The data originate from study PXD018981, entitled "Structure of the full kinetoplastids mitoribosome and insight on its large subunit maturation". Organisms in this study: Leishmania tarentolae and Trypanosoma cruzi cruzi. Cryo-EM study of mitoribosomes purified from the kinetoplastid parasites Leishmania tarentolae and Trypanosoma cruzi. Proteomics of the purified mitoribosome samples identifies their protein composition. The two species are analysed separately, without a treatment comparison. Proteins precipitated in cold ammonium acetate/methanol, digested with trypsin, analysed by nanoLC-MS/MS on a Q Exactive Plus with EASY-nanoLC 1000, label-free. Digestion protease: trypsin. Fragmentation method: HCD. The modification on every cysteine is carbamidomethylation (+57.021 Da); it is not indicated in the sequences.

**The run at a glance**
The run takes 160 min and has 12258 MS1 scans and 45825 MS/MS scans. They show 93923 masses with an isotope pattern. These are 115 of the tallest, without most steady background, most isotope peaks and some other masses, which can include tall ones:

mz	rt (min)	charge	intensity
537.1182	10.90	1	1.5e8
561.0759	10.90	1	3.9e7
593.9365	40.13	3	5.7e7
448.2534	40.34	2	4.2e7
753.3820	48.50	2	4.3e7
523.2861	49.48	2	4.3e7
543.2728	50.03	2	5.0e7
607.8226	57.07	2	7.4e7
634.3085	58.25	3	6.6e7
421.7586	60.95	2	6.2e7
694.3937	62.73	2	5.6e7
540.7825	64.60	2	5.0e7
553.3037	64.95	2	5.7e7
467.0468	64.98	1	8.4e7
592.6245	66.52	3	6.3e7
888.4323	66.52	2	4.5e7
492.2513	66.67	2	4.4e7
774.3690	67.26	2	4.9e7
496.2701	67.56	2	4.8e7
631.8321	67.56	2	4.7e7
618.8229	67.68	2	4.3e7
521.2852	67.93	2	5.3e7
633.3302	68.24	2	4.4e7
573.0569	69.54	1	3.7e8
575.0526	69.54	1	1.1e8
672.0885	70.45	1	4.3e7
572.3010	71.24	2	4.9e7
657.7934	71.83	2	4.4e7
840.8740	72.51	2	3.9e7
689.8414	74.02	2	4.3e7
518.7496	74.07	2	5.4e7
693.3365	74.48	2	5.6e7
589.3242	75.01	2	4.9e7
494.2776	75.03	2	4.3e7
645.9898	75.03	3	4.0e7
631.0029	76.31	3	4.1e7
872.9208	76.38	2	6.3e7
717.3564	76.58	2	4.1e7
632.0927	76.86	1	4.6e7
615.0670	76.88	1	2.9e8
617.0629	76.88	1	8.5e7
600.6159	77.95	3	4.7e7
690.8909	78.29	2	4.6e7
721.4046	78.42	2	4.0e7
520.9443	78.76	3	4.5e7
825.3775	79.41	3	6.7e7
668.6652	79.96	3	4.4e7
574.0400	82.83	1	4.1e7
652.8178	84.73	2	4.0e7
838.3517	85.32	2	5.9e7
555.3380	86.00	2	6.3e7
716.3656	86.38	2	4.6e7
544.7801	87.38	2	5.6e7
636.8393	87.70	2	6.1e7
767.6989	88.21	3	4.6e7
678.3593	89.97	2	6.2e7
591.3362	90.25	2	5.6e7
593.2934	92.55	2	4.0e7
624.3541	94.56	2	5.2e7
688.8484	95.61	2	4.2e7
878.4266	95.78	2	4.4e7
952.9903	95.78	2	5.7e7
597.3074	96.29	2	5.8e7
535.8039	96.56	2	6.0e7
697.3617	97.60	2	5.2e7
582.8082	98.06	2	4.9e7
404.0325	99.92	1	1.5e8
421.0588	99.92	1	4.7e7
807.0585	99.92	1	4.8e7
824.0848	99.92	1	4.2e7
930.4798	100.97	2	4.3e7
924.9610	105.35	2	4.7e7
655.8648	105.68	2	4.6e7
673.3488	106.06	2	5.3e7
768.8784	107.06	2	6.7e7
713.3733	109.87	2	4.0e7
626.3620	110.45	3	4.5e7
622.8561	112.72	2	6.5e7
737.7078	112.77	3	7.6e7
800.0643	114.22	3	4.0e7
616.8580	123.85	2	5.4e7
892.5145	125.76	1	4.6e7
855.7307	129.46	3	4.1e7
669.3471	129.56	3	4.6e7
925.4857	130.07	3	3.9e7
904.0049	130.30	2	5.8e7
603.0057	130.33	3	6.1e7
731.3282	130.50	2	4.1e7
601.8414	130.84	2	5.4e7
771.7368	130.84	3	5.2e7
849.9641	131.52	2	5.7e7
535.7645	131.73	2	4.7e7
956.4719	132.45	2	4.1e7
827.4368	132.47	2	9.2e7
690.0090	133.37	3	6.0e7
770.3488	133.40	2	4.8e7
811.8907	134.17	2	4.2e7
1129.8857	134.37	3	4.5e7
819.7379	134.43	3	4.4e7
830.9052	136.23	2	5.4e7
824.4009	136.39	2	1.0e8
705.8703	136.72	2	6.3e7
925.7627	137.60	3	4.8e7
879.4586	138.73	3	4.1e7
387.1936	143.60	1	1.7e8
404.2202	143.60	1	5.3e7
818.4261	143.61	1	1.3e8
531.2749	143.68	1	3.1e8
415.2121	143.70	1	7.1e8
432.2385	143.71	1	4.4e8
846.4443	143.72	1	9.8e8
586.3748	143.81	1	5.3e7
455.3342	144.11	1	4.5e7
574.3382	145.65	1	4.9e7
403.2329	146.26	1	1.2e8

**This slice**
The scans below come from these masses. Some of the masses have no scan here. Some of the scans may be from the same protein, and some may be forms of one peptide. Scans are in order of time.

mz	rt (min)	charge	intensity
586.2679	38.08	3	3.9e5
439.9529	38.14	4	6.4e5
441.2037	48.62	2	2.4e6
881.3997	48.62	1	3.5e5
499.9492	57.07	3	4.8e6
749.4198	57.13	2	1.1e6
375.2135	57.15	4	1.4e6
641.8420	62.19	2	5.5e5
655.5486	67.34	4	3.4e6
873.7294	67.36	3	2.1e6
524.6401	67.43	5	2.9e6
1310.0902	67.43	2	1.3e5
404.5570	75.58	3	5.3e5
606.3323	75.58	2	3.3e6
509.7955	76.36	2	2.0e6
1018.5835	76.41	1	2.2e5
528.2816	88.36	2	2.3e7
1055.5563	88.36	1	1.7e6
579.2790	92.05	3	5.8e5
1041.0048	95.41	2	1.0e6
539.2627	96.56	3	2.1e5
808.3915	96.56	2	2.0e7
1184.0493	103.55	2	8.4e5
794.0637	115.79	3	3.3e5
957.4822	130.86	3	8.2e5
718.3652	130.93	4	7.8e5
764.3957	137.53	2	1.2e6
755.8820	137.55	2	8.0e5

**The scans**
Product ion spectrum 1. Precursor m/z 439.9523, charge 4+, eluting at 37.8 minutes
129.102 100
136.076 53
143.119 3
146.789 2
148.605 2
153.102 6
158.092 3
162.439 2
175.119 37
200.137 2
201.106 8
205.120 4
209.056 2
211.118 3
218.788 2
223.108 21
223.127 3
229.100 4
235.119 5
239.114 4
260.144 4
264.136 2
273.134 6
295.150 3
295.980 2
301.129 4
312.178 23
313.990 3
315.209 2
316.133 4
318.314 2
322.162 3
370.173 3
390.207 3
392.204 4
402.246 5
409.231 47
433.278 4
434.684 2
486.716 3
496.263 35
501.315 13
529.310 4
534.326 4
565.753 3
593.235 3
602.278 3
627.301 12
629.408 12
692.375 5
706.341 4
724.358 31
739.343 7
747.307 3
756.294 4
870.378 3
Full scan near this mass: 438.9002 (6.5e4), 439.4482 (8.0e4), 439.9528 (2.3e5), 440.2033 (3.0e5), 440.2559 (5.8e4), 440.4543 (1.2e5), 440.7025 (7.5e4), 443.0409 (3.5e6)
Candidate: MKENETHYPMSPHR, near certain, 98%
Fragment matches:
- imm(Y), 136.076
- y3, 409.231
- y1, 175.119
- y4, 496.263
- y6, 724.358
- y2, 312.178
- y5, 627.301
- internal PM-28, 201.106
- internal HY-28, 273.134
- internal PH, 235.119
- internal HY, 301.129
- y3(2+), 205.120
- internal PMS, 316.133
- y6-18, 706.341
- b2, 260.144
- internal TH, 239.114
- internal PM, 229.100
- y3-17, 392.204
- y2-17, 295.150
- b7, 870.378
- y1-17, 158.092
- internal TH-28, 211.118
- b9(2+), 565.753

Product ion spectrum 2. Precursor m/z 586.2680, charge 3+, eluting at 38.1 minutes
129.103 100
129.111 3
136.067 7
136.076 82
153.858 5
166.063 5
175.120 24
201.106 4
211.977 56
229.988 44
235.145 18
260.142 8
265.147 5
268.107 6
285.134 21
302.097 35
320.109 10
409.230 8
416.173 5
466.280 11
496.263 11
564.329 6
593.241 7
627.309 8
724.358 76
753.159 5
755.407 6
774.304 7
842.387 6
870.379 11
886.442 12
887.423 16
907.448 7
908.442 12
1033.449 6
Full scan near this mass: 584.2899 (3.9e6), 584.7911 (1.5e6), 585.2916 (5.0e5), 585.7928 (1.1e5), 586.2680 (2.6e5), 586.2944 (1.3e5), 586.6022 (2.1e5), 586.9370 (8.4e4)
The same neutral mass as scan 1, in a different charge state and at about the same time. The peaks in common include scan 1's b2, b7, y1, y3, y4, y5 and y6.
Candidate: MKENETHYPMSPHR, near certain, 99%
Fragment matches:
- imm(Y), 136.076
- y6, 724.358
- y1, 175.120
- y7, 887.423
- y4, 496.263
- b7, 870.379
- y5, 627.309
- b2, 260.142
- y3, 409.230
- a7, 842.387
- b8, 1033.449

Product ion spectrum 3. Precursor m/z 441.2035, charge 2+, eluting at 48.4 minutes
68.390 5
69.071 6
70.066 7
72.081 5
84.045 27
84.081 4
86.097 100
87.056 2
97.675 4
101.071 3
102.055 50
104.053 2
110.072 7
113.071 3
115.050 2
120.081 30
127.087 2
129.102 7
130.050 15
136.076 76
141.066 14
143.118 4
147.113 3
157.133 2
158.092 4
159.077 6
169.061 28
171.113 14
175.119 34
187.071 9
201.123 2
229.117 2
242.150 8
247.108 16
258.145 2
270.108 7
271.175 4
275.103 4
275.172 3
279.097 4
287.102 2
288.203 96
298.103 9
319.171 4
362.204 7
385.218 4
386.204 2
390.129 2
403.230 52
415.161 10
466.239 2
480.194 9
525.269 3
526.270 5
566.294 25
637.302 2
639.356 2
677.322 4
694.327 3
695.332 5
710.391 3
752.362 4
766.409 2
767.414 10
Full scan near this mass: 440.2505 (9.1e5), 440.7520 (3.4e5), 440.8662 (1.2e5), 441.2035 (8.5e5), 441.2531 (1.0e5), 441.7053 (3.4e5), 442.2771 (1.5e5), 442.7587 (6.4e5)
Candidate: EGEYDLR, near certain, 99%
Fragment matches:
- imm(L/I), 86.097
- y2, 288.203
- imm(Y), 136.076
- y3, 403.230
- a1, 102.055
- y1, 175.119
- b2-18, 169.061
- imm(E-18), 84.045
- y4, 566.294
- b3-18, 298.103
- b2, 187.071
- a2, 159.077
- y5, 695.332
- y5-18, 677.322
- internal YD, 279.097
- y6, 752.362
- y1-17, 158.092
- y3-18, 385.218
- y2-17, 271.175
- y3-17, 386.204
- internal DL-28, 201.123
- internal DL, 229.117
Probable co-eluting peptide: IGALYSQK/2 at m/z 440.25, with y1 147.113, b2 171.113, b3 242.150, y2 275.172, y3 362.204, y4 525.269, y7 766.409

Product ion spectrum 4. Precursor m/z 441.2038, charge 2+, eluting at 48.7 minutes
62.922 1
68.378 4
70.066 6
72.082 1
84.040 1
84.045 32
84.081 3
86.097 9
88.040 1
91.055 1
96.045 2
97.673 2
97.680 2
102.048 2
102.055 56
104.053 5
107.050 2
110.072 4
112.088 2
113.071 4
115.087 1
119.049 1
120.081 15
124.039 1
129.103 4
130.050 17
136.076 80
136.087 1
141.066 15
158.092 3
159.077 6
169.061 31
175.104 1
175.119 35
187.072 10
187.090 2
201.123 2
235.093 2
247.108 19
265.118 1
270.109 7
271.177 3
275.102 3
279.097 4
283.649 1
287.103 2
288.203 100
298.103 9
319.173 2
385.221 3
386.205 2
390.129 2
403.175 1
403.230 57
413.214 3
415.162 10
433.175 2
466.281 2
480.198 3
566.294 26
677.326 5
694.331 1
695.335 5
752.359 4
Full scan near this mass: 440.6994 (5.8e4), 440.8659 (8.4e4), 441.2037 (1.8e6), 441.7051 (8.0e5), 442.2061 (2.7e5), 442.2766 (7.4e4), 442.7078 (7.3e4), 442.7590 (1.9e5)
The same precursor as scan 3 and at about the same time. Shared peaks include that scan's b2, y1, y2, y3, y4, y5 and y6.
Candidate: EGEYDLR, near certain, 99%
Fragment matches:
- y2, 288.203
- imm(Y), 136.076
- y3, 403.230
- a1, 102.055
- y1, 175.119
- imm(E-18), 84.045
- b2-18, 169.061
- y4, 566.294
- b2, 187.072
- imm(L/I), 86.097
- b3-18, 298.103
- a2, 159.077
- y5, 695.335
- y5-18, 677.326
- y6, 752.359
- internal YD, 279.097
- y2-17, 271.177
- y3-18, 385.221
- y1-17, 158.092
- imm(R-17), 112.088
- y3-17, 386.205
- y4(2+), 283.649
- imm(D), 88.040

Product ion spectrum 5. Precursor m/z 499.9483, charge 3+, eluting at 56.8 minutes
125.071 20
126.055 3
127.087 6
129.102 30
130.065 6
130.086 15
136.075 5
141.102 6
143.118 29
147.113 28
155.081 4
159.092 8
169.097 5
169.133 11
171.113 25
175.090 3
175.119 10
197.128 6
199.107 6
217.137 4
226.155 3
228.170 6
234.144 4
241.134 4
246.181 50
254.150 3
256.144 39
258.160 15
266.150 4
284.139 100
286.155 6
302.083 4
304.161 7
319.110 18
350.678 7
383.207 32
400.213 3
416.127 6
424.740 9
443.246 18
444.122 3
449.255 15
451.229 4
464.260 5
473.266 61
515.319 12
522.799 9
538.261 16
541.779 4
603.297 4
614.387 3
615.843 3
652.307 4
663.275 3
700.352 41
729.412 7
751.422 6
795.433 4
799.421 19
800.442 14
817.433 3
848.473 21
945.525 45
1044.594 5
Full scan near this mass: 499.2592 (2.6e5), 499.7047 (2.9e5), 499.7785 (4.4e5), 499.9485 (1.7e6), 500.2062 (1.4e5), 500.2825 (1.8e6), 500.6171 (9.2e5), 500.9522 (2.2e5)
Candidate: VAPWVPPPRHDVK, near certain, 99%
Fragment matches:
- y8(2+), 473.266
- y2, 246.181
- y8, 945.525
- internal PPPRHD, 700.352
- internal PWV, 383.207
- y1-18, 129.102
- a2, 143.118
- y1, 147.113
- b2, 171.113
- y7, 848.473
- y11(3+), 443.246
- y1-17, 130.086
- y9(2+), 522.799
- y7(2+), 424.740
- imm(W), 159.092
- b7-18, 729.412
- y6, 751.422
- y2-18, 228.170
- y9, 1044.594
- y8-18(2+), 464.260
- internal PPRHD, 603.297
- y10(2+), 615.843

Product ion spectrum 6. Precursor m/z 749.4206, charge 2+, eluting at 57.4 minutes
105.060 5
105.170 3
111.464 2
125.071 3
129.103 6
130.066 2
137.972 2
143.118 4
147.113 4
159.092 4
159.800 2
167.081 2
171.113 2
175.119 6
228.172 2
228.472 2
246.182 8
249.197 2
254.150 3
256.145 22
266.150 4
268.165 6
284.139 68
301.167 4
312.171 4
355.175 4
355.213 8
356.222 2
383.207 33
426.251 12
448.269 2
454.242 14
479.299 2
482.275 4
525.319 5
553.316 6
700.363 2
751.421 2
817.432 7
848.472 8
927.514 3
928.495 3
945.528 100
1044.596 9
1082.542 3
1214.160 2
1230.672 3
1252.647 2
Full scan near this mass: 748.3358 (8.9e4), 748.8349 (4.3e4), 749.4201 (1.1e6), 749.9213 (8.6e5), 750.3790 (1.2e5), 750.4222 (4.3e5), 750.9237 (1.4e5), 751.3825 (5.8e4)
Same neutral mass as scan 5, in a different charge state. The peaks in common include that scan's b2, y1, y2, y6, y7, y8 and y9.
Candidate: VAPWVPPPRHDVK, near certain, 99%
Fragment matches:
- y8, 945.528
- internal PW, 284.139
- internal PWV, 383.207
- internal PW-28, 256.145
- b4, 454.242
- a4, 426.251
- y9, 1044.596
- y7, 848.472
- y2, 246.182
- y1-18, 129.103
- b5, 553.316
- b3, 268.165
- a5, 525.319
- a2, 143.118
- y1, 147.113
- internal APW, 355.175
- imm(W), 159.092
- y8-18, 927.514
- y10, 1230.672
- y8-17, 928.495
- y6, 751.421
- y2-18, 228.172
- b11, 1252.647
- b2, 171.113
- internal PPPR, 448.269

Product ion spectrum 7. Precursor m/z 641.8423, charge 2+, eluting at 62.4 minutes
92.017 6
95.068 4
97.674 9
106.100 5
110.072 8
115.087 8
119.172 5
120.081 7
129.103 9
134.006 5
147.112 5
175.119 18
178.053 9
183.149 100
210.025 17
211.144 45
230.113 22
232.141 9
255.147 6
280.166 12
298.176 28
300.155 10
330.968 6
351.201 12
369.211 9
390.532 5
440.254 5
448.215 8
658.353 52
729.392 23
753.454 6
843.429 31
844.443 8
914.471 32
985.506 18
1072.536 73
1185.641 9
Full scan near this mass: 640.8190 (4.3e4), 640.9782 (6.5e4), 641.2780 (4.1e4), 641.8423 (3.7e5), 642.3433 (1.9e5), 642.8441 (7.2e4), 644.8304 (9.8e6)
Candidate: PLSAANAPISEGR, near certain, 99%
Fragment matches:
- a2, 183.149
- y11, 1072.536
- y6, 658.353
- b2, 211.144
- y9, 914.471
- y8, 843.429
- b3, 298.176
- y7, 729.392
- internal SAA, 230.113
- y10, 985.506
- y1, 175.119
- b4-18, 351.201
- b3-18, 280.166
- b4, 369.211
- y2, 232.141
- y4, 448.215
- b5, 440.254

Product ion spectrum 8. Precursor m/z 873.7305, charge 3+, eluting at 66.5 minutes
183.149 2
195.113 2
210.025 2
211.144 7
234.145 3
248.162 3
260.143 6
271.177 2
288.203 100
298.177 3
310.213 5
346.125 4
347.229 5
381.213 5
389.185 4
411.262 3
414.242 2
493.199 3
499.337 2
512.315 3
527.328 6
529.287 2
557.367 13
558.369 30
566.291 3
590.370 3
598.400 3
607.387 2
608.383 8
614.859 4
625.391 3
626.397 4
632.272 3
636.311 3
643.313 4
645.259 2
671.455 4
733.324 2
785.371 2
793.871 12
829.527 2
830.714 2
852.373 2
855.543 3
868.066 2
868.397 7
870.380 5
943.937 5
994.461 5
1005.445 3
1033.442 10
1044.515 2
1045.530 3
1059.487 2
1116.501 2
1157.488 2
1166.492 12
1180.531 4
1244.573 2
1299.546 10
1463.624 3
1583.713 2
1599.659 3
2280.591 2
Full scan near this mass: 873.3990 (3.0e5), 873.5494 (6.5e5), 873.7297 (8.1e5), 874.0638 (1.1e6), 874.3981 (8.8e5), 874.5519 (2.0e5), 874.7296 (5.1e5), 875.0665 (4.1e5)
Against scan 2, the neutral mass is about 862.39 Da heavier. The peaks in common include that scan's b2, b7 and b8.
Candidate: MKENETHYPMSPHREGEYDLR, near certain, 99%
Fragment matches:
- y2, 288.203
- b19(2+), 1166.492
- y13(2+), 793.871
- b8, 1033.442
- b2, 260.143
- b7, 870.380
- y16(2+), 994.461
- y15(2+), 943.937
- y19(2+), 1180.531
- b3, 389.185
- b5, 632.272
- y4, 566.291
- y10(2+), 636.311
- a8, 1005.445
- b19-18(2+), 1157.488
- b6, 733.324
- y2-17, 271.177
- b7-18, 852.373
- y20(2+), 1244.573

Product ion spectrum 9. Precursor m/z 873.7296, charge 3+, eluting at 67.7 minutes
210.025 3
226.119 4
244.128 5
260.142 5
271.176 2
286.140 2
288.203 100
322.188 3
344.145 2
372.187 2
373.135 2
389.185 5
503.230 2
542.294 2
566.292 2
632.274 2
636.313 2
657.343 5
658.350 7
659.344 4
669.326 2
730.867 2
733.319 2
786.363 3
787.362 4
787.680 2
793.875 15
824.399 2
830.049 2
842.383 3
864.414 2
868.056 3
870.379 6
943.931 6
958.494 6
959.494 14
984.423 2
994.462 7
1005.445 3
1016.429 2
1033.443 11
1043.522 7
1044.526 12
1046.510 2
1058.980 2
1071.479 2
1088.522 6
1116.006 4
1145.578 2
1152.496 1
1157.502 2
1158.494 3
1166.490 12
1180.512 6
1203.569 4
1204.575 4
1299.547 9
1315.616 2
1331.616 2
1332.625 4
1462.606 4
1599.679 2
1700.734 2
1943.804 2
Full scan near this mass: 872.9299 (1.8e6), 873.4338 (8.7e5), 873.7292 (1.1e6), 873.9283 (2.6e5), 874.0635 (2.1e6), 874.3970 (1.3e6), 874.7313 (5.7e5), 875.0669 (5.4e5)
The same precursor as scan 8. The peaks in common include that scan's b19(2+), y2, y4, y10(2+), y13(2+), y15(2+), y16(2+) and y19(2+).
Candidate: MKENETHYPMSPHREGEYDLR, near certain, 99%
Fragment matches:
- y2, 288.203
- y13(2+), 793.875
- b19(2+), 1166.490
- b8, 1033.443
- y16(2+), 994.462
- b7, 870.379
- y15(2+), 943.931
- y19(2+), 1180.512
- b2, 260.142
- b3, 389.185
- y18(2+), 1116.006
- a8, 1005.445
- precursor-17(3+), 868.056
- a7, 842.383
- b4, 503.230
- y2-17, 271.176
- y20(3+), 830.049
- b6, 733.319
- y17(2+), 1058.980
- b5, 632.274
- b8-17, 1016.429
- b19-18(2+), 1157.502
- internal KEN, 372.187
- y10(2+), 636.313
- internal ENE, 373.135
- y4, 566.292
Probable co-eluting peptide: VADKQDEPGFPTHFR/2 at m/z 872.43, with b3 286.140, y2 322.188, b5 542.294, y5 657.343, b7 786.363, y8 958.494

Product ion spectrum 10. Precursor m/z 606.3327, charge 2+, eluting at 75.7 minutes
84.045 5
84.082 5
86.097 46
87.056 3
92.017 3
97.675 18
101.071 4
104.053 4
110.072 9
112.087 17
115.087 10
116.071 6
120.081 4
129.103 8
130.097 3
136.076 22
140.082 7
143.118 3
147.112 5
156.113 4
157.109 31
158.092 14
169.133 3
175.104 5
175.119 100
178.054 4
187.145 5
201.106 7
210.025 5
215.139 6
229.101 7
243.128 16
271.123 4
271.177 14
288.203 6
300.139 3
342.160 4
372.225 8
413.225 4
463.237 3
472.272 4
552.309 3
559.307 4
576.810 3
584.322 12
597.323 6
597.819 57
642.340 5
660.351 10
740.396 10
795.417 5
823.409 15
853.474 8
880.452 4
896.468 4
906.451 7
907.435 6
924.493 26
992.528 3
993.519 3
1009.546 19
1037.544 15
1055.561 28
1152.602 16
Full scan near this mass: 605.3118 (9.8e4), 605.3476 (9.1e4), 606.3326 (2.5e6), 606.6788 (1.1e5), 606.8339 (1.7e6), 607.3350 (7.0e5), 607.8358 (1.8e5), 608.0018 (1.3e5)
Candidate: RMALSTYTLR, near certain, 99%
Fragment matches:
- y1, 175.119
- precursor-17(2+), 597.819
- imm(L/I), 86.097
- y1-18, 157.109
- y9, 1055.561
- imm(Y), 136.076
- a9, 1009.546
- imm(R-17), 112.087
- b7, 823.409
- b9, 1037.544
- y1-17, 158.092
- y2-17, 271.177
- y6, 740.396
- b6, 660.351
- y3-17, 372.225
- y7, 853.474
- b8-18, 906.451
- precursor-18(2+), 597.323
- internal TL, 215.139
- y2, 288.203
- b8-17, 907.435
- internal TL-28, 187.145
- b6-18, 642.340
- a7, 795.417
- b4, 472.272
- b5, 559.307
- b2-17, 271.123
- imm(M), 104.053
- b3-17, 342.160
- y4, 552.309

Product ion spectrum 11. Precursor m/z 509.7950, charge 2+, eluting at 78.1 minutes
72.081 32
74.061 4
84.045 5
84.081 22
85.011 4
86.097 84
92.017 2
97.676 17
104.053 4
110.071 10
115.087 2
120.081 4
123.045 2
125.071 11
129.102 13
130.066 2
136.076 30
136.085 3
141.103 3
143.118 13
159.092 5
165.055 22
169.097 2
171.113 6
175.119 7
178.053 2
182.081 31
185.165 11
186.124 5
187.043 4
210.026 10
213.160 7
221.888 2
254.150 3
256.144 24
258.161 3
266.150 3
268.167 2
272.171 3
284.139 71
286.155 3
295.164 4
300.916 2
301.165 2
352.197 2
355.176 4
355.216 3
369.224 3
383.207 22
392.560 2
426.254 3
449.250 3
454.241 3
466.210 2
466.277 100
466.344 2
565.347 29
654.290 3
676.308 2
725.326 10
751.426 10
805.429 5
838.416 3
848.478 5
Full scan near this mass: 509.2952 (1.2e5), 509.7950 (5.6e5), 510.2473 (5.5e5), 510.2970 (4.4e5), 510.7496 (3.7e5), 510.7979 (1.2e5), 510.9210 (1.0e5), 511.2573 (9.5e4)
Compared with scan 5, this peptide measures about 479.25 Da lighter. Recurring here: scan 5's b2. Shifted by that mass: scan 5's y6 to 272.171 (y2 here), y7 to 369.224 (y3 here), y8 to 466.277 (y4 here), y9 to 565.347 (y5 here).
Candidate: VAPWVPPPR, near certain, 99%
Fragment matches:
- y4, 466.277
- imm(V), 72.081
- y5, 565.347
- internal PWV, 383.207
- a2, 143.118
- y6, 751.426
- y1, 175.119
- b2, 171.113
- imm(W), 159.092
- y7, 848.478
- internal APW, 355.176
- y2, 272.171
- b4, 454.241
- y4-17, 449.250
- y3, 369.224
- a4, 426.254
- b3, 268.167
- y3-17, 352.197

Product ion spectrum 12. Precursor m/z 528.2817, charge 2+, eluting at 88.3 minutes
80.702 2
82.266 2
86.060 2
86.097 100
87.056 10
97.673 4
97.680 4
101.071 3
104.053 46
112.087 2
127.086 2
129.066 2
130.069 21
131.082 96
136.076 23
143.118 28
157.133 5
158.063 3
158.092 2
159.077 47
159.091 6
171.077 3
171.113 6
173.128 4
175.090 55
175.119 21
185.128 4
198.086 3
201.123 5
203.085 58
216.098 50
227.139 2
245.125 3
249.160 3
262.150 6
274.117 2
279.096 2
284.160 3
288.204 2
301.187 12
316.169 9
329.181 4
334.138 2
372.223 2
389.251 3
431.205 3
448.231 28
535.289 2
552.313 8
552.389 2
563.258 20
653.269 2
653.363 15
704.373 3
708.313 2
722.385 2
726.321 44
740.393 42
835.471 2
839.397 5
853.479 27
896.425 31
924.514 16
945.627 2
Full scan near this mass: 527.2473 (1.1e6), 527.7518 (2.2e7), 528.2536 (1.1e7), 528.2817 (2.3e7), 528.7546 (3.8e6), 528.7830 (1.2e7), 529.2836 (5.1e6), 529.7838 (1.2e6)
Compared with scan 10, this peptide measures about 156.10 Da lighter. Shared peaks include that scan's y1, y2, y4, y6 and y7. Moved by the same mass: that scan's b4 to 316.169 (b3 here).
Candidate: MALSTYTLR, near certain, 99%
Fragment matches:
- imm(L/I), 86.097
- b2, 203.085
- a2, 175.090
- imm(M), 104.053
- y6, 740.393
- y7, 853.479
- imm(Y), 136.076
- y1, 175.119
- y8, 924.514
- y5, 653.363
- b3, 316.169
- y4, 552.313
- internal AL-28, 157.133
- internal LS, 201.123
- internal LS-28, 173.128
- internal AL, 185.128
- y3, 389.251
- y1-17, 158.092
- y7-18, 835.471
- y4-17, 535.289
- y6-18, 722.385
- y3-17, 372.223
- y2, 288.204
- imm(R-17), 112.087
Probable co-eluting peptide: SAGLYDWSR/2 at m/z 527.75, with b2 159.077, b3 216.098, y2 262.150, b4 329.181, y3 448.231, y4 563.258, y5 726.321, y7 896.425

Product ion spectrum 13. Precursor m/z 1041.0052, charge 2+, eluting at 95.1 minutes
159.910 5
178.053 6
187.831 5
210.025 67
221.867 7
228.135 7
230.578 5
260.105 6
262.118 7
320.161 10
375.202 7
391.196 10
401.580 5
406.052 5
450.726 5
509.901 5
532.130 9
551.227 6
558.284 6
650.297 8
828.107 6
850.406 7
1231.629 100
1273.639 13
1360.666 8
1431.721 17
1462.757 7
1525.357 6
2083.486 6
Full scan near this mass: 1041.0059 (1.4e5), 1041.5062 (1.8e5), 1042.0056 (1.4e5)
Candidate: GVYACVAEPPSTASGPYAGVK, very likely, 90%
Fragment matches:
- y13, 1231.629
- y15, 1431.721
- b4, 391.196
- b3, 320.161
- b6, 650.297
- y14, 1360.666
- internal AGV, 228.135
- b5, 551.227
- internal CV, 260.105

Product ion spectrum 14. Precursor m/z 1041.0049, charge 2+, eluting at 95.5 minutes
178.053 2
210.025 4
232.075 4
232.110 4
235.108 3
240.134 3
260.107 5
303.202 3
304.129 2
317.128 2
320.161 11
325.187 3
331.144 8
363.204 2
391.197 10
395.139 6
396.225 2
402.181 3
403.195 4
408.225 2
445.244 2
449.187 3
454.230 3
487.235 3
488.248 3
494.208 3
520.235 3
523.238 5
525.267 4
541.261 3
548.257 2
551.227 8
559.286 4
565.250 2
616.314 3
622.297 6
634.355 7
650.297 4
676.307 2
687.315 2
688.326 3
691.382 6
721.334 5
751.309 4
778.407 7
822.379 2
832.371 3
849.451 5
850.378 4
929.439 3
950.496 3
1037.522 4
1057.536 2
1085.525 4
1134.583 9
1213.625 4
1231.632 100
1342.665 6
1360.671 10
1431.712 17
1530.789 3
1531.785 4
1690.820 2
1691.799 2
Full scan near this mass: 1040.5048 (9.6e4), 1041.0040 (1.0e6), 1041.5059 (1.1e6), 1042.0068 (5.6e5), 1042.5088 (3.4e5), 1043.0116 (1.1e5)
Same precursor as scan 13 and at about the same time. The peaks in common include scan 13's b3, b4, b5, b6, y13, y14 and y15.
Candidate: GVYACVAEPPSTASGPYAGVK, near certain, 99%
Fragment matches:
- y13, 1231.632
- y15, 1431.712
- b3, 320.161
- y14, 1360.671
- b4, 391.197
- y12, 1134.583
- internal ACV, 331.144
- b5, 551.227
- y8, 778.407
- y6, 634.355
- internal YAC, 395.139
- y7, 691.382
- y14-18, 1342.665
- internal CV, 260.107
- b7, 721.334
- y9, 849.451
- y13-18, 1213.625
- b6, 650.297
- internal CV-28, 232.110
- internal AC, 232.075
- y16 isotope, 1531.785
- y11, 1037.522
- y12-17(2+), 559.286
- b8, 850.378
- internal PYAGV, 488.248
- internal VYAC, 494.208
- y16, 1530.789
- y10, 950.496
- internal YA, 235.108
- y3, 303.202
- b8-18, 832.371
- internal ACVA, 402.181
- y13(2+), 616.314
- internal PPSTA, 454.230
- internal PPSTAS, 541.261
- a8, 822.379
- y17, 1690.820
- a4, 363.204

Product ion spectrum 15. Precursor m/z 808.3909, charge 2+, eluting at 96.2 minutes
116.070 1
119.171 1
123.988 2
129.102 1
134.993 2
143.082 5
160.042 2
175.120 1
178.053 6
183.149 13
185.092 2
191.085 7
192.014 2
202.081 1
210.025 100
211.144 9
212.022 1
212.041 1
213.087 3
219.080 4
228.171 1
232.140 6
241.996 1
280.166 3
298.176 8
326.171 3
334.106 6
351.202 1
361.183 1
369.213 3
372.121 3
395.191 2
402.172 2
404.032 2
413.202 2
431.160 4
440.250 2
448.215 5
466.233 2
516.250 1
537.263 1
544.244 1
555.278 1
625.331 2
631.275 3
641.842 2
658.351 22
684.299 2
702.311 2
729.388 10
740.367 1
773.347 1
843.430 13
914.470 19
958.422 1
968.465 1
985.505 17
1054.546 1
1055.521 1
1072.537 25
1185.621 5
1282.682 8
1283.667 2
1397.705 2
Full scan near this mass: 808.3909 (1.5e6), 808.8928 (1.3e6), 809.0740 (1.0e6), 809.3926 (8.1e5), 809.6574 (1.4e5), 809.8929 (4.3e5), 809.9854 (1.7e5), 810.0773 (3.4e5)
Relative to scan 7, this peptide measures about 333.10 Da heavier. Recurring here: scan 7's y2, y4, y6, y7, y8, y9, y10 and y11. Shifted by that mass: scan 7's b2 to 544.244 (b5 here), b3 to 631.275 (b6 here), b4 to 702.311 (b7 here), b5 to 773.347 (b8 here).
Candidate: SMDPLSAANAPISEGR, near certain, 99%
Fragment matches:
- y11, 1072.537
- y6, 658.351
- y9, 914.470
- y10, 985.505
- internal PL-28, 183.149
- y8, 843.430
- y7, 729.388
- internal PL, 211.144
- internal PLS, 298.176
- y13, 1282.682
- a2, 191.085
- b3, 334.106
- y2, 232.140
- y4, 448.215
- y12, 1185.621
- internal AA, 143.082
- b2, 219.080
- b4, 431.160
- internal DP, 213.087
- b6, 631.275
- internal PLS-18, 280.166
- internal DPL, 326.171
- internal PLSA, 369.213
- internal DP-28, 185.092
- b7-18, 684.299
- internal PLSAA, 440.250
- y13(2+), 641.842
- internal DPLS, 413.202
- b7, 702.311
- y14, 1397.705
- b5, 544.244
- y3, 361.183
- a5, 516.250
- b10, 958.422
- y1, 175.120
- b8, 773.347

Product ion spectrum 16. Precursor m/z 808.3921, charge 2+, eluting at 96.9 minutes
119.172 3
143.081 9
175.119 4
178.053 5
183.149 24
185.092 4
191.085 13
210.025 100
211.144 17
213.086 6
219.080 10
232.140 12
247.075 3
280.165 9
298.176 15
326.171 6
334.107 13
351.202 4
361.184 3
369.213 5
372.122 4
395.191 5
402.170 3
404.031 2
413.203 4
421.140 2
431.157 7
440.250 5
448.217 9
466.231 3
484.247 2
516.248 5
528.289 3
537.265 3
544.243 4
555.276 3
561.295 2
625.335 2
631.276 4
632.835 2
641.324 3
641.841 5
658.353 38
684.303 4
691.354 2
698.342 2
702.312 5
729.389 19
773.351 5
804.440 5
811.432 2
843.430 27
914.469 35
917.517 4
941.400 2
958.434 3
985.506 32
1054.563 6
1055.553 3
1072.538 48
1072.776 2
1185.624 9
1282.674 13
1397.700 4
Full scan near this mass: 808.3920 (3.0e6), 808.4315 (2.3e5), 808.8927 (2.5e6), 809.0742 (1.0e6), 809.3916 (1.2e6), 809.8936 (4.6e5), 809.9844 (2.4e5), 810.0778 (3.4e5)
Same precursor as scan 15. Recurring here: that scan's y8, y9, y10, y11, y12, y13, y13(2+) and y14.
Candidate: SMDPLSAANAPISEGR, near certain, 99%
Fragment matches:
- y11, 1072.538
- y6, 658.353
- y9, 914.469
- y10, 985.506
- y8, 843.430
- internal PL-28, 183.149
- y7, 729.389
- internal PL, 211.144
- internal PLS, 298.176
- b3, 334.107
- a2, 191.085
- y13, 1282.674
- y2, 232.140
- b2, 219.080
- y4, 448.217
- y12, 1185.624
- internal AA, 143.081
- internal PLS-18, 280.165
- b4, 431.157
- internal DPL, 326.171
- internal DP, 213.086
- y13(2+), 641.841
- b7, 702.312
- b8, 773.351
- a5, 516.248
- internal PLSA, 369.213
- internal PLSAA, 440.250
- b5, 544.243
- internal DPLS, 413.203
- internal DP-28, 185.092
- b7-18, 684.303
- b6, 631.276
- y14, 1397.700
- y1, 175.119
- y3, 361.184
- b10, 958.434
- y6-17, 641.324
- internal MD, 247.075
- y5, 561.295
- y10-18(2+), 484.247
- b10-17, 941.400
- y13-18(2+), 632.835

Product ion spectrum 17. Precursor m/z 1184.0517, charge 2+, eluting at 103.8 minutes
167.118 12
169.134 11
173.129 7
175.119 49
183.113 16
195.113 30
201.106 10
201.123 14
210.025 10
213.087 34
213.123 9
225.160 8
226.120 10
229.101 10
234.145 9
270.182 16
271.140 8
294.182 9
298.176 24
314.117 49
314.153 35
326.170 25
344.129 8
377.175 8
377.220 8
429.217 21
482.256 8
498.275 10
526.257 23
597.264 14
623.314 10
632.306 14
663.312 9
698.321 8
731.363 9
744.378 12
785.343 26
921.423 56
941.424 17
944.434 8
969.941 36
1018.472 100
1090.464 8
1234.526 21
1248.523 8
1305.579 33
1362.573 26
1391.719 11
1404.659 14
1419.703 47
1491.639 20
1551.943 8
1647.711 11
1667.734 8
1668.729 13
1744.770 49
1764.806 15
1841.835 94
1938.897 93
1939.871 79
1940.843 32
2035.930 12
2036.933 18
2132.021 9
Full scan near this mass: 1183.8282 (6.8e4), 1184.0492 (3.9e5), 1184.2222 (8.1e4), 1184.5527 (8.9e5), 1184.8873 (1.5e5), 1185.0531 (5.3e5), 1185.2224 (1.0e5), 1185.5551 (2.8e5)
Candidate: VTMPPPPGGEVGGSYGVSTGYSDR, near certain, 99%
Fragment matches:
- y21(2+), 1018.472
- y19, 1841.835
- y20, 1938.897
- y19(2+), 921.423
- y1, 175.119
- y18, 1744.770
- y20(2+), 969.941
- b3-18, 314.153
- y13, 1305.579
- internal PP, 195.113
- y7, 785.343
- b4, 429.217
- y21 isotope, 2036.933
- y9, 941.424
- b2-18, 183.113
- y5, 597.264
- b2, 201.123
- y14, 1404.659
- y21, 2035.930
- internal PP-28, 167.118
- y17, 1647.711
- internal MP-28, 201.106
- internal MP, 229.101
- b6, 623.314
- y6, 698.321
- y3, 377.175
- a2, 173.129

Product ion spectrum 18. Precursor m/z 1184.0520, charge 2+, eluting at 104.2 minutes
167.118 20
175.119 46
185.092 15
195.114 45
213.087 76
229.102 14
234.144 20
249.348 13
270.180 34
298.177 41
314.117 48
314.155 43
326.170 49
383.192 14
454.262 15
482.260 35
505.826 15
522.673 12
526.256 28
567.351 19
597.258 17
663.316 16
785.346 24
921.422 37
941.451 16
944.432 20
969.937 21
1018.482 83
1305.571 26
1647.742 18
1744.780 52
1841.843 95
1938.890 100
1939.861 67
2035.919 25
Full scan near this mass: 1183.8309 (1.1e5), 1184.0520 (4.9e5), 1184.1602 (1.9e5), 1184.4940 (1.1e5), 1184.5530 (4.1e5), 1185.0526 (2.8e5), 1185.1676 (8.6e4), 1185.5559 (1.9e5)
The same precursor as scan 17 and at about the same time. The peaks in common include that scan's y17, y18, y19, y19(2+), y20, y20(2+), y21 and y21(2+).
Candidate: VTMPPPPGGEVGGSYGVSTGYSDR, very likely, 90%
Fragment matches:
- y20, 1938.890
- y19, 1841.843
- y21(2+), 1018.482
- y18, 1744.780
- y1, 175.119
- internal PP, 195.114
- b3-18, 314.155
- y19(2+), 921.422
- y13, 1305.571
- y21, 2035.919
- y7, 785.346
- y20(2+), 969.937
- internal PP-28, 167.118
- y17, 1647.742
- y5, 597.258
- y9, 941.451
- internal MP, 229.102

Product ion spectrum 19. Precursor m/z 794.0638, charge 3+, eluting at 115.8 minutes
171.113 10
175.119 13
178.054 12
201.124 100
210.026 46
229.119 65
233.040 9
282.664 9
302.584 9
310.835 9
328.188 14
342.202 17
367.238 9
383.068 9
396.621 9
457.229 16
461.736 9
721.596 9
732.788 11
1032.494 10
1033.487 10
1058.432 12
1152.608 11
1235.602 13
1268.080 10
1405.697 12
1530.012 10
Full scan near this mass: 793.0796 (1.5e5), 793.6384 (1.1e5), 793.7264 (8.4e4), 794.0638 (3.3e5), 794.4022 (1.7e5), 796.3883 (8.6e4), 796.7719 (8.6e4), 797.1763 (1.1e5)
Candidate: DILDVYPASGIACEKETAEAVK selected as M+1, toss-up, 60%; else something else, toss-up, 40%
Fragment matches:
- a2, 201.124
- b2, 229.119
- b3, 342.202
- b4, 457.229
- internal LDV, 328.188
- y11, 1235.602
- y13, 1405.697
- internal GI, 171.113

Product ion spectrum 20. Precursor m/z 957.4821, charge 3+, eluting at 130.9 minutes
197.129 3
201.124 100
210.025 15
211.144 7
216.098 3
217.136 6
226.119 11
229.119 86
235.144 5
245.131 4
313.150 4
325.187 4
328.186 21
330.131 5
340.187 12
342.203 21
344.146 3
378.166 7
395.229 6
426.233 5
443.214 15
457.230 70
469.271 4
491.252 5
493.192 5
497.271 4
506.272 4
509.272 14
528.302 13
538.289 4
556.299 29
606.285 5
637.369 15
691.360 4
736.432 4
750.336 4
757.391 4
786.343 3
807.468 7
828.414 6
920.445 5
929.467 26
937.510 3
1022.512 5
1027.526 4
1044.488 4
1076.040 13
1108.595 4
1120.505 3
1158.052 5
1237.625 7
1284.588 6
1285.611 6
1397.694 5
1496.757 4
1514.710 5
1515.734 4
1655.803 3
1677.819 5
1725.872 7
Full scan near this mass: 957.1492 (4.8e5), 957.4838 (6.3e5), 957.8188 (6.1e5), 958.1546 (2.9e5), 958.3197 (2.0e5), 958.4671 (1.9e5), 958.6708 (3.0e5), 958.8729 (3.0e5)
Candidate: DILDVYPASGIACEKETAEAVKNFTK selected as M+1, near certain, 99%
Fragment matches:
- a2, 201.124
- b2, 229.119
- b4, 457.230
- b5, 556.299
- internal LDV, 328.186
- b3, 342.203
- y5, 637.369
- y4, 509.272
- a5, 528.302
- y20(2+), 1076.040
- y15, 1725.872
- y11, 1237.625
- internal DVY, 378.166
- y7, 807.468
- y3, 395.229
- internal LDVY, 491.252
- internal PASGI, 426.233
- y19(2+), 1027.526
- b5-18, 538.289
- internal PASG, 313.150
- y10, 1108.595
- y6, 736.432
- internal PASGIA, 497.271
- internal ASG, 216.098

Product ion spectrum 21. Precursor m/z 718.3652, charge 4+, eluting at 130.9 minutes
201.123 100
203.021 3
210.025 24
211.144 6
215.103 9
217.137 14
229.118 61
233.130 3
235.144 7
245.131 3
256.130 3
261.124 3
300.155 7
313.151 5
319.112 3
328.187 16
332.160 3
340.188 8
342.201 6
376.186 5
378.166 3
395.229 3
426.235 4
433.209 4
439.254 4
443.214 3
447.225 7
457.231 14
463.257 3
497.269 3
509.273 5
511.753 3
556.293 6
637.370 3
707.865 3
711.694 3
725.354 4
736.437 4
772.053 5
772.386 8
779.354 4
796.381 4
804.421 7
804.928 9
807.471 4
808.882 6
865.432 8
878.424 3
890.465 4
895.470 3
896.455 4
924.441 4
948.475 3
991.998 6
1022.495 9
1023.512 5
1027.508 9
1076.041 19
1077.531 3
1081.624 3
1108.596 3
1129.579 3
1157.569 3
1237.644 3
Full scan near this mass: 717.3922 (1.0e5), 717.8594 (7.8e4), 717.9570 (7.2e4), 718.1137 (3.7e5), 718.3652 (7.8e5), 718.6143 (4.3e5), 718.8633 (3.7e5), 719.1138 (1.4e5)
Candidate: DILDVYPASGIACEKETAEAVKNFTK selected as M+1, near certain, 99%
Fragment matches:
- a2, 201.123
- b2, 229.118
- y20(2+), 1076.041
- internal LDV, 328.187
- b4, 457.231
- internal DV, 215.103
- y19(2+), 1027.508
- y21(3+) isotope, 772.386
- internal EAV, 300.155
- b3, 342.201
- y18(2+), 991.998
- b5, 556.293
- y21(3+), 772.053
- internal PASG, 313.151
- y4, 509.273
- y7, 807.471
- y6, 736.437
- internal PASGI, 426.235
- y5, 637.370
- y17(2+), 948.475
- internal YP-28, 233.130
- internal YP, 261.124
- y21(2+), 1157.569
- internal YPA, 332.160
- internal DVY, 378.166
- y10, 1108.596
- y11, 1237.644
- y3, 395.229
- internal PASGIA, 497.269
- internal PAS, 256.130

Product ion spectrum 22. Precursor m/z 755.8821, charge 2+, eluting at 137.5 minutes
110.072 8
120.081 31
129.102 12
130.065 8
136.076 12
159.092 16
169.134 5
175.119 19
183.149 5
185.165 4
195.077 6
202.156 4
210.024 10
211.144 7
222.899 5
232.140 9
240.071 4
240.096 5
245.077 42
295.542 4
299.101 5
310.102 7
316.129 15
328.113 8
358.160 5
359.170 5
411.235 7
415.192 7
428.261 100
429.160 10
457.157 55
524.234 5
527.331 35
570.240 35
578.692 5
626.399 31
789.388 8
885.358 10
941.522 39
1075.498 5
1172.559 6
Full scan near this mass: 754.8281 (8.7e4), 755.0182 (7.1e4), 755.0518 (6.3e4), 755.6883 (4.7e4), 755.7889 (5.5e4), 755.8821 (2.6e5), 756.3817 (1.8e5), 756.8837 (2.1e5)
Candidate: (pyro)-QTDELWEVVPVGR, near certain, 99%
Fragment matches:
- y4, 428.261
- b4, 457.157
- internal DE, 245.077
- y8, 941.522
- y5, 527.331
- b5, 570.240
- y6, 626.399
- y1, 175.119
- imm(W), 159.092
- internal WE, 316.129
- b7, 885.358
- a4, 429.160
- y2, 232.140
- b3, 328.113
- y4-17, 411.235
- b3-18, 310.102
- b2-18, 195.077
- internal DEL, 358.160

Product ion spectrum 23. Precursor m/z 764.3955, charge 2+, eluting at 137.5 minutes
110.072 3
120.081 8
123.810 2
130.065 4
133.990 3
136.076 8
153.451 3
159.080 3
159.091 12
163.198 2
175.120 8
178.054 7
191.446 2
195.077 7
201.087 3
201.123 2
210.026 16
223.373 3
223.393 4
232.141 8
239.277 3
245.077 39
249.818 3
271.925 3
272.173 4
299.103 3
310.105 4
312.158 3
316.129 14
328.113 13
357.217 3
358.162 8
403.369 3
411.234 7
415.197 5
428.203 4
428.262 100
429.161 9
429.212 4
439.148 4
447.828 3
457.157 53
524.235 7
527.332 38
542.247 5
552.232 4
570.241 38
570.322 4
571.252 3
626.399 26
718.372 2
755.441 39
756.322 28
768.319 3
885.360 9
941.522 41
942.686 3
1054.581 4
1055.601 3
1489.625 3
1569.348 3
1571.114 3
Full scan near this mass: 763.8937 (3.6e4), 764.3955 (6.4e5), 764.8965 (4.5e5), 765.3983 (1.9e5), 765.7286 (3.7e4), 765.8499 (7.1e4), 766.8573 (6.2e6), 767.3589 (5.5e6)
Compared with scan 22, the neutral mass is about 17.03 Da heavier. The peaks in common include that scan's y1, y2, y4, y5, y6 and y8.
Candidate: QTDELWEVVPVGR, near certain, 99%
Fragment matches:
- y4, 428.262
- b4-17, 457.157
- y8, 941.522
- internal DE, 245.077
- y7, 755.441
- b5-17, 570.241
- y5, 527.332
- b6-17, 756.322
- y6, 626.399
- internal WE, 316.129
- b3-17, 328.113
- imm(W), 159.091
- b7-17, 885.360
- y1, 175.120
- y2, 232.141
- internal DEL, 358.162
- y4-17, 411.234
- internal WEV, 415.197
- internal ELW, 429.212

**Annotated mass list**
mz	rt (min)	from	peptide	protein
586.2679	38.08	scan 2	MKENETHYPMSPHR	Ribosomal protein L9 domain-containing protein (A0A640K9C0)
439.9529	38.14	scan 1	MKENETHYPMSPHR	Ribosomal protein L9 domain-containing protein (A0A640K9C0)
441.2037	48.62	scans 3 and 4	EGEYDLR	Ribosomal protein L9 domain-containing protein (A0A640K9C0)
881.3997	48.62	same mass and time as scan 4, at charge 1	EGEYDLR	Ribosomal protein L9 domain-containing protein (A0A640K9C0)
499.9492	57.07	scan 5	VAPWVPPPRHDVK	Ribosomal protein L9 domain-containing protein (A0A640K9C0)
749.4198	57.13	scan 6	VAPWVPPPRHDVK	Ribosomal protein L9 domain-containing protein (A0A640K9C0)
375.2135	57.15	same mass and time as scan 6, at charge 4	VAPWVPPPRHDVK	Ribosomal protein L9 domain-containing protein (A0A640K9C0)
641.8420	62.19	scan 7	PLSAANAPISEGR	Uncharacterized protein (A0A640KTF1)
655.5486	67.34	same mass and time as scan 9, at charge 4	MKENETHYPMSPHREGEYDLR	Ribosomal protein L9 domain-containing protein (A0A640K9C0)
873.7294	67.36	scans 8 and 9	MKENETHYPMSPHREGEYDLR	Ribosomal protein L9 domain-containing protein (A0A640K9C0)
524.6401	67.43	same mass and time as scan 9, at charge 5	MKENETHYPMSPHREGEYDLR	Ribosomal protein L9 domain-containing protein (A0A640K9C0)
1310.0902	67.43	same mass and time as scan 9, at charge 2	MKENETHYPMSPHREGEYDLR	Ribosomal protein L9 domain-containing protein (A0A640K9C0)
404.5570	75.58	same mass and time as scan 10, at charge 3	RMALSTYTLR	Ribosomal protein L9 domain-containing protein (A0A640K9C0)
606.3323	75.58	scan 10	RMALSTYTLR	Ribosomal protein L9 domain-containing protein (A0A640K9C0)
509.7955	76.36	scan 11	VAPWVPPPR	Ribosomal protein L9 domain-containing protein (A0A640K9C0)
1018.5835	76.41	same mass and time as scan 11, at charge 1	VAPWVPPPR	Ribosomal protein L9 domain-containing protein (A0A640K9C0)
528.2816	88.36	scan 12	MALSTYTLR	Ribosomal protein L9 domain-containing protein (A0A640K9C0)
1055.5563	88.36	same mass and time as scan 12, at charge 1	MALSTYTLR	Ribosomal protein L9 domain-containing protein (A0A640K9C0)
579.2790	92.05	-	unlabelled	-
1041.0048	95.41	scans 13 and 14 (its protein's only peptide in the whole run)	GVYACVAEPPSTASGPYAGVK	Uncharacterized protein (A0A640KG49) (rests on one peptide)
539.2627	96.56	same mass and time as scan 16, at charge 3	SMDPLSAANAPISEGR	Uncharacterized protein (A0A640KTF1)
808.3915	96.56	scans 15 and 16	SMDPLSAANAPISEGR	Uncharacterized protein (A0A640KTF1)
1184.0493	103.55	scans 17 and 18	VTMPPPPGGEVGGSYGVSTGYSDR	Ribosomal protein L9 domain-containing protein (A0A640K9C0)
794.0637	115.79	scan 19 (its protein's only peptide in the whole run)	DILDVYPASGIACEKETAEAVK selected as M+1 (uncertain)	Uncharacterized protein (A0A640KG49), if the peptide is right (rests on one peptide)
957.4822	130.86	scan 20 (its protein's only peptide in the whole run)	DILDVYPASGIACEKETAEAVKNFTK selected as M+1	Uncharacterized protein (A0A640KG49) (rests on one peptide)
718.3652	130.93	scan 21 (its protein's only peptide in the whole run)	DILDVYPASGIACEKETAEAVKNFTK selected as M+1	Uncharacterized protein (A0A640KG49) (rests on one peptide)
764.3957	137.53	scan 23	QTDELWEVVPVGR	Uncharacterized protein (A0A640KTF1)
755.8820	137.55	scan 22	(pyro)-QTDELWEVVPVGR	Uncharacterized protein (A0A640KTF1)

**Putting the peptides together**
- Scans 1, 2, 3, 4, 5, 6, 8, 9, 10, 11, 12, 17 and 18: 8 peptides of Ribosomal protein L9 domain-containing protein (LtaPh_0802300, A0A640K9C0). These scans cover residues 9-45 and 54-84 of its 262 residues.
- Scans 7, 15, 16, 22 and 23: 3 peptides of Uncharacterized protein (LtaPh_3021500, A0A640KTF1). These scans cover residues 283-295 and 320-335 of its 368 residues.
- Scans 13, 14, 20 and 21: 2 peptides of Uncharacterized protein (LtaPh_1110000, A0A640KG49). These scans cover residues 135-155 and 175-200 of its 349 residues. Scan 19 may belong here too.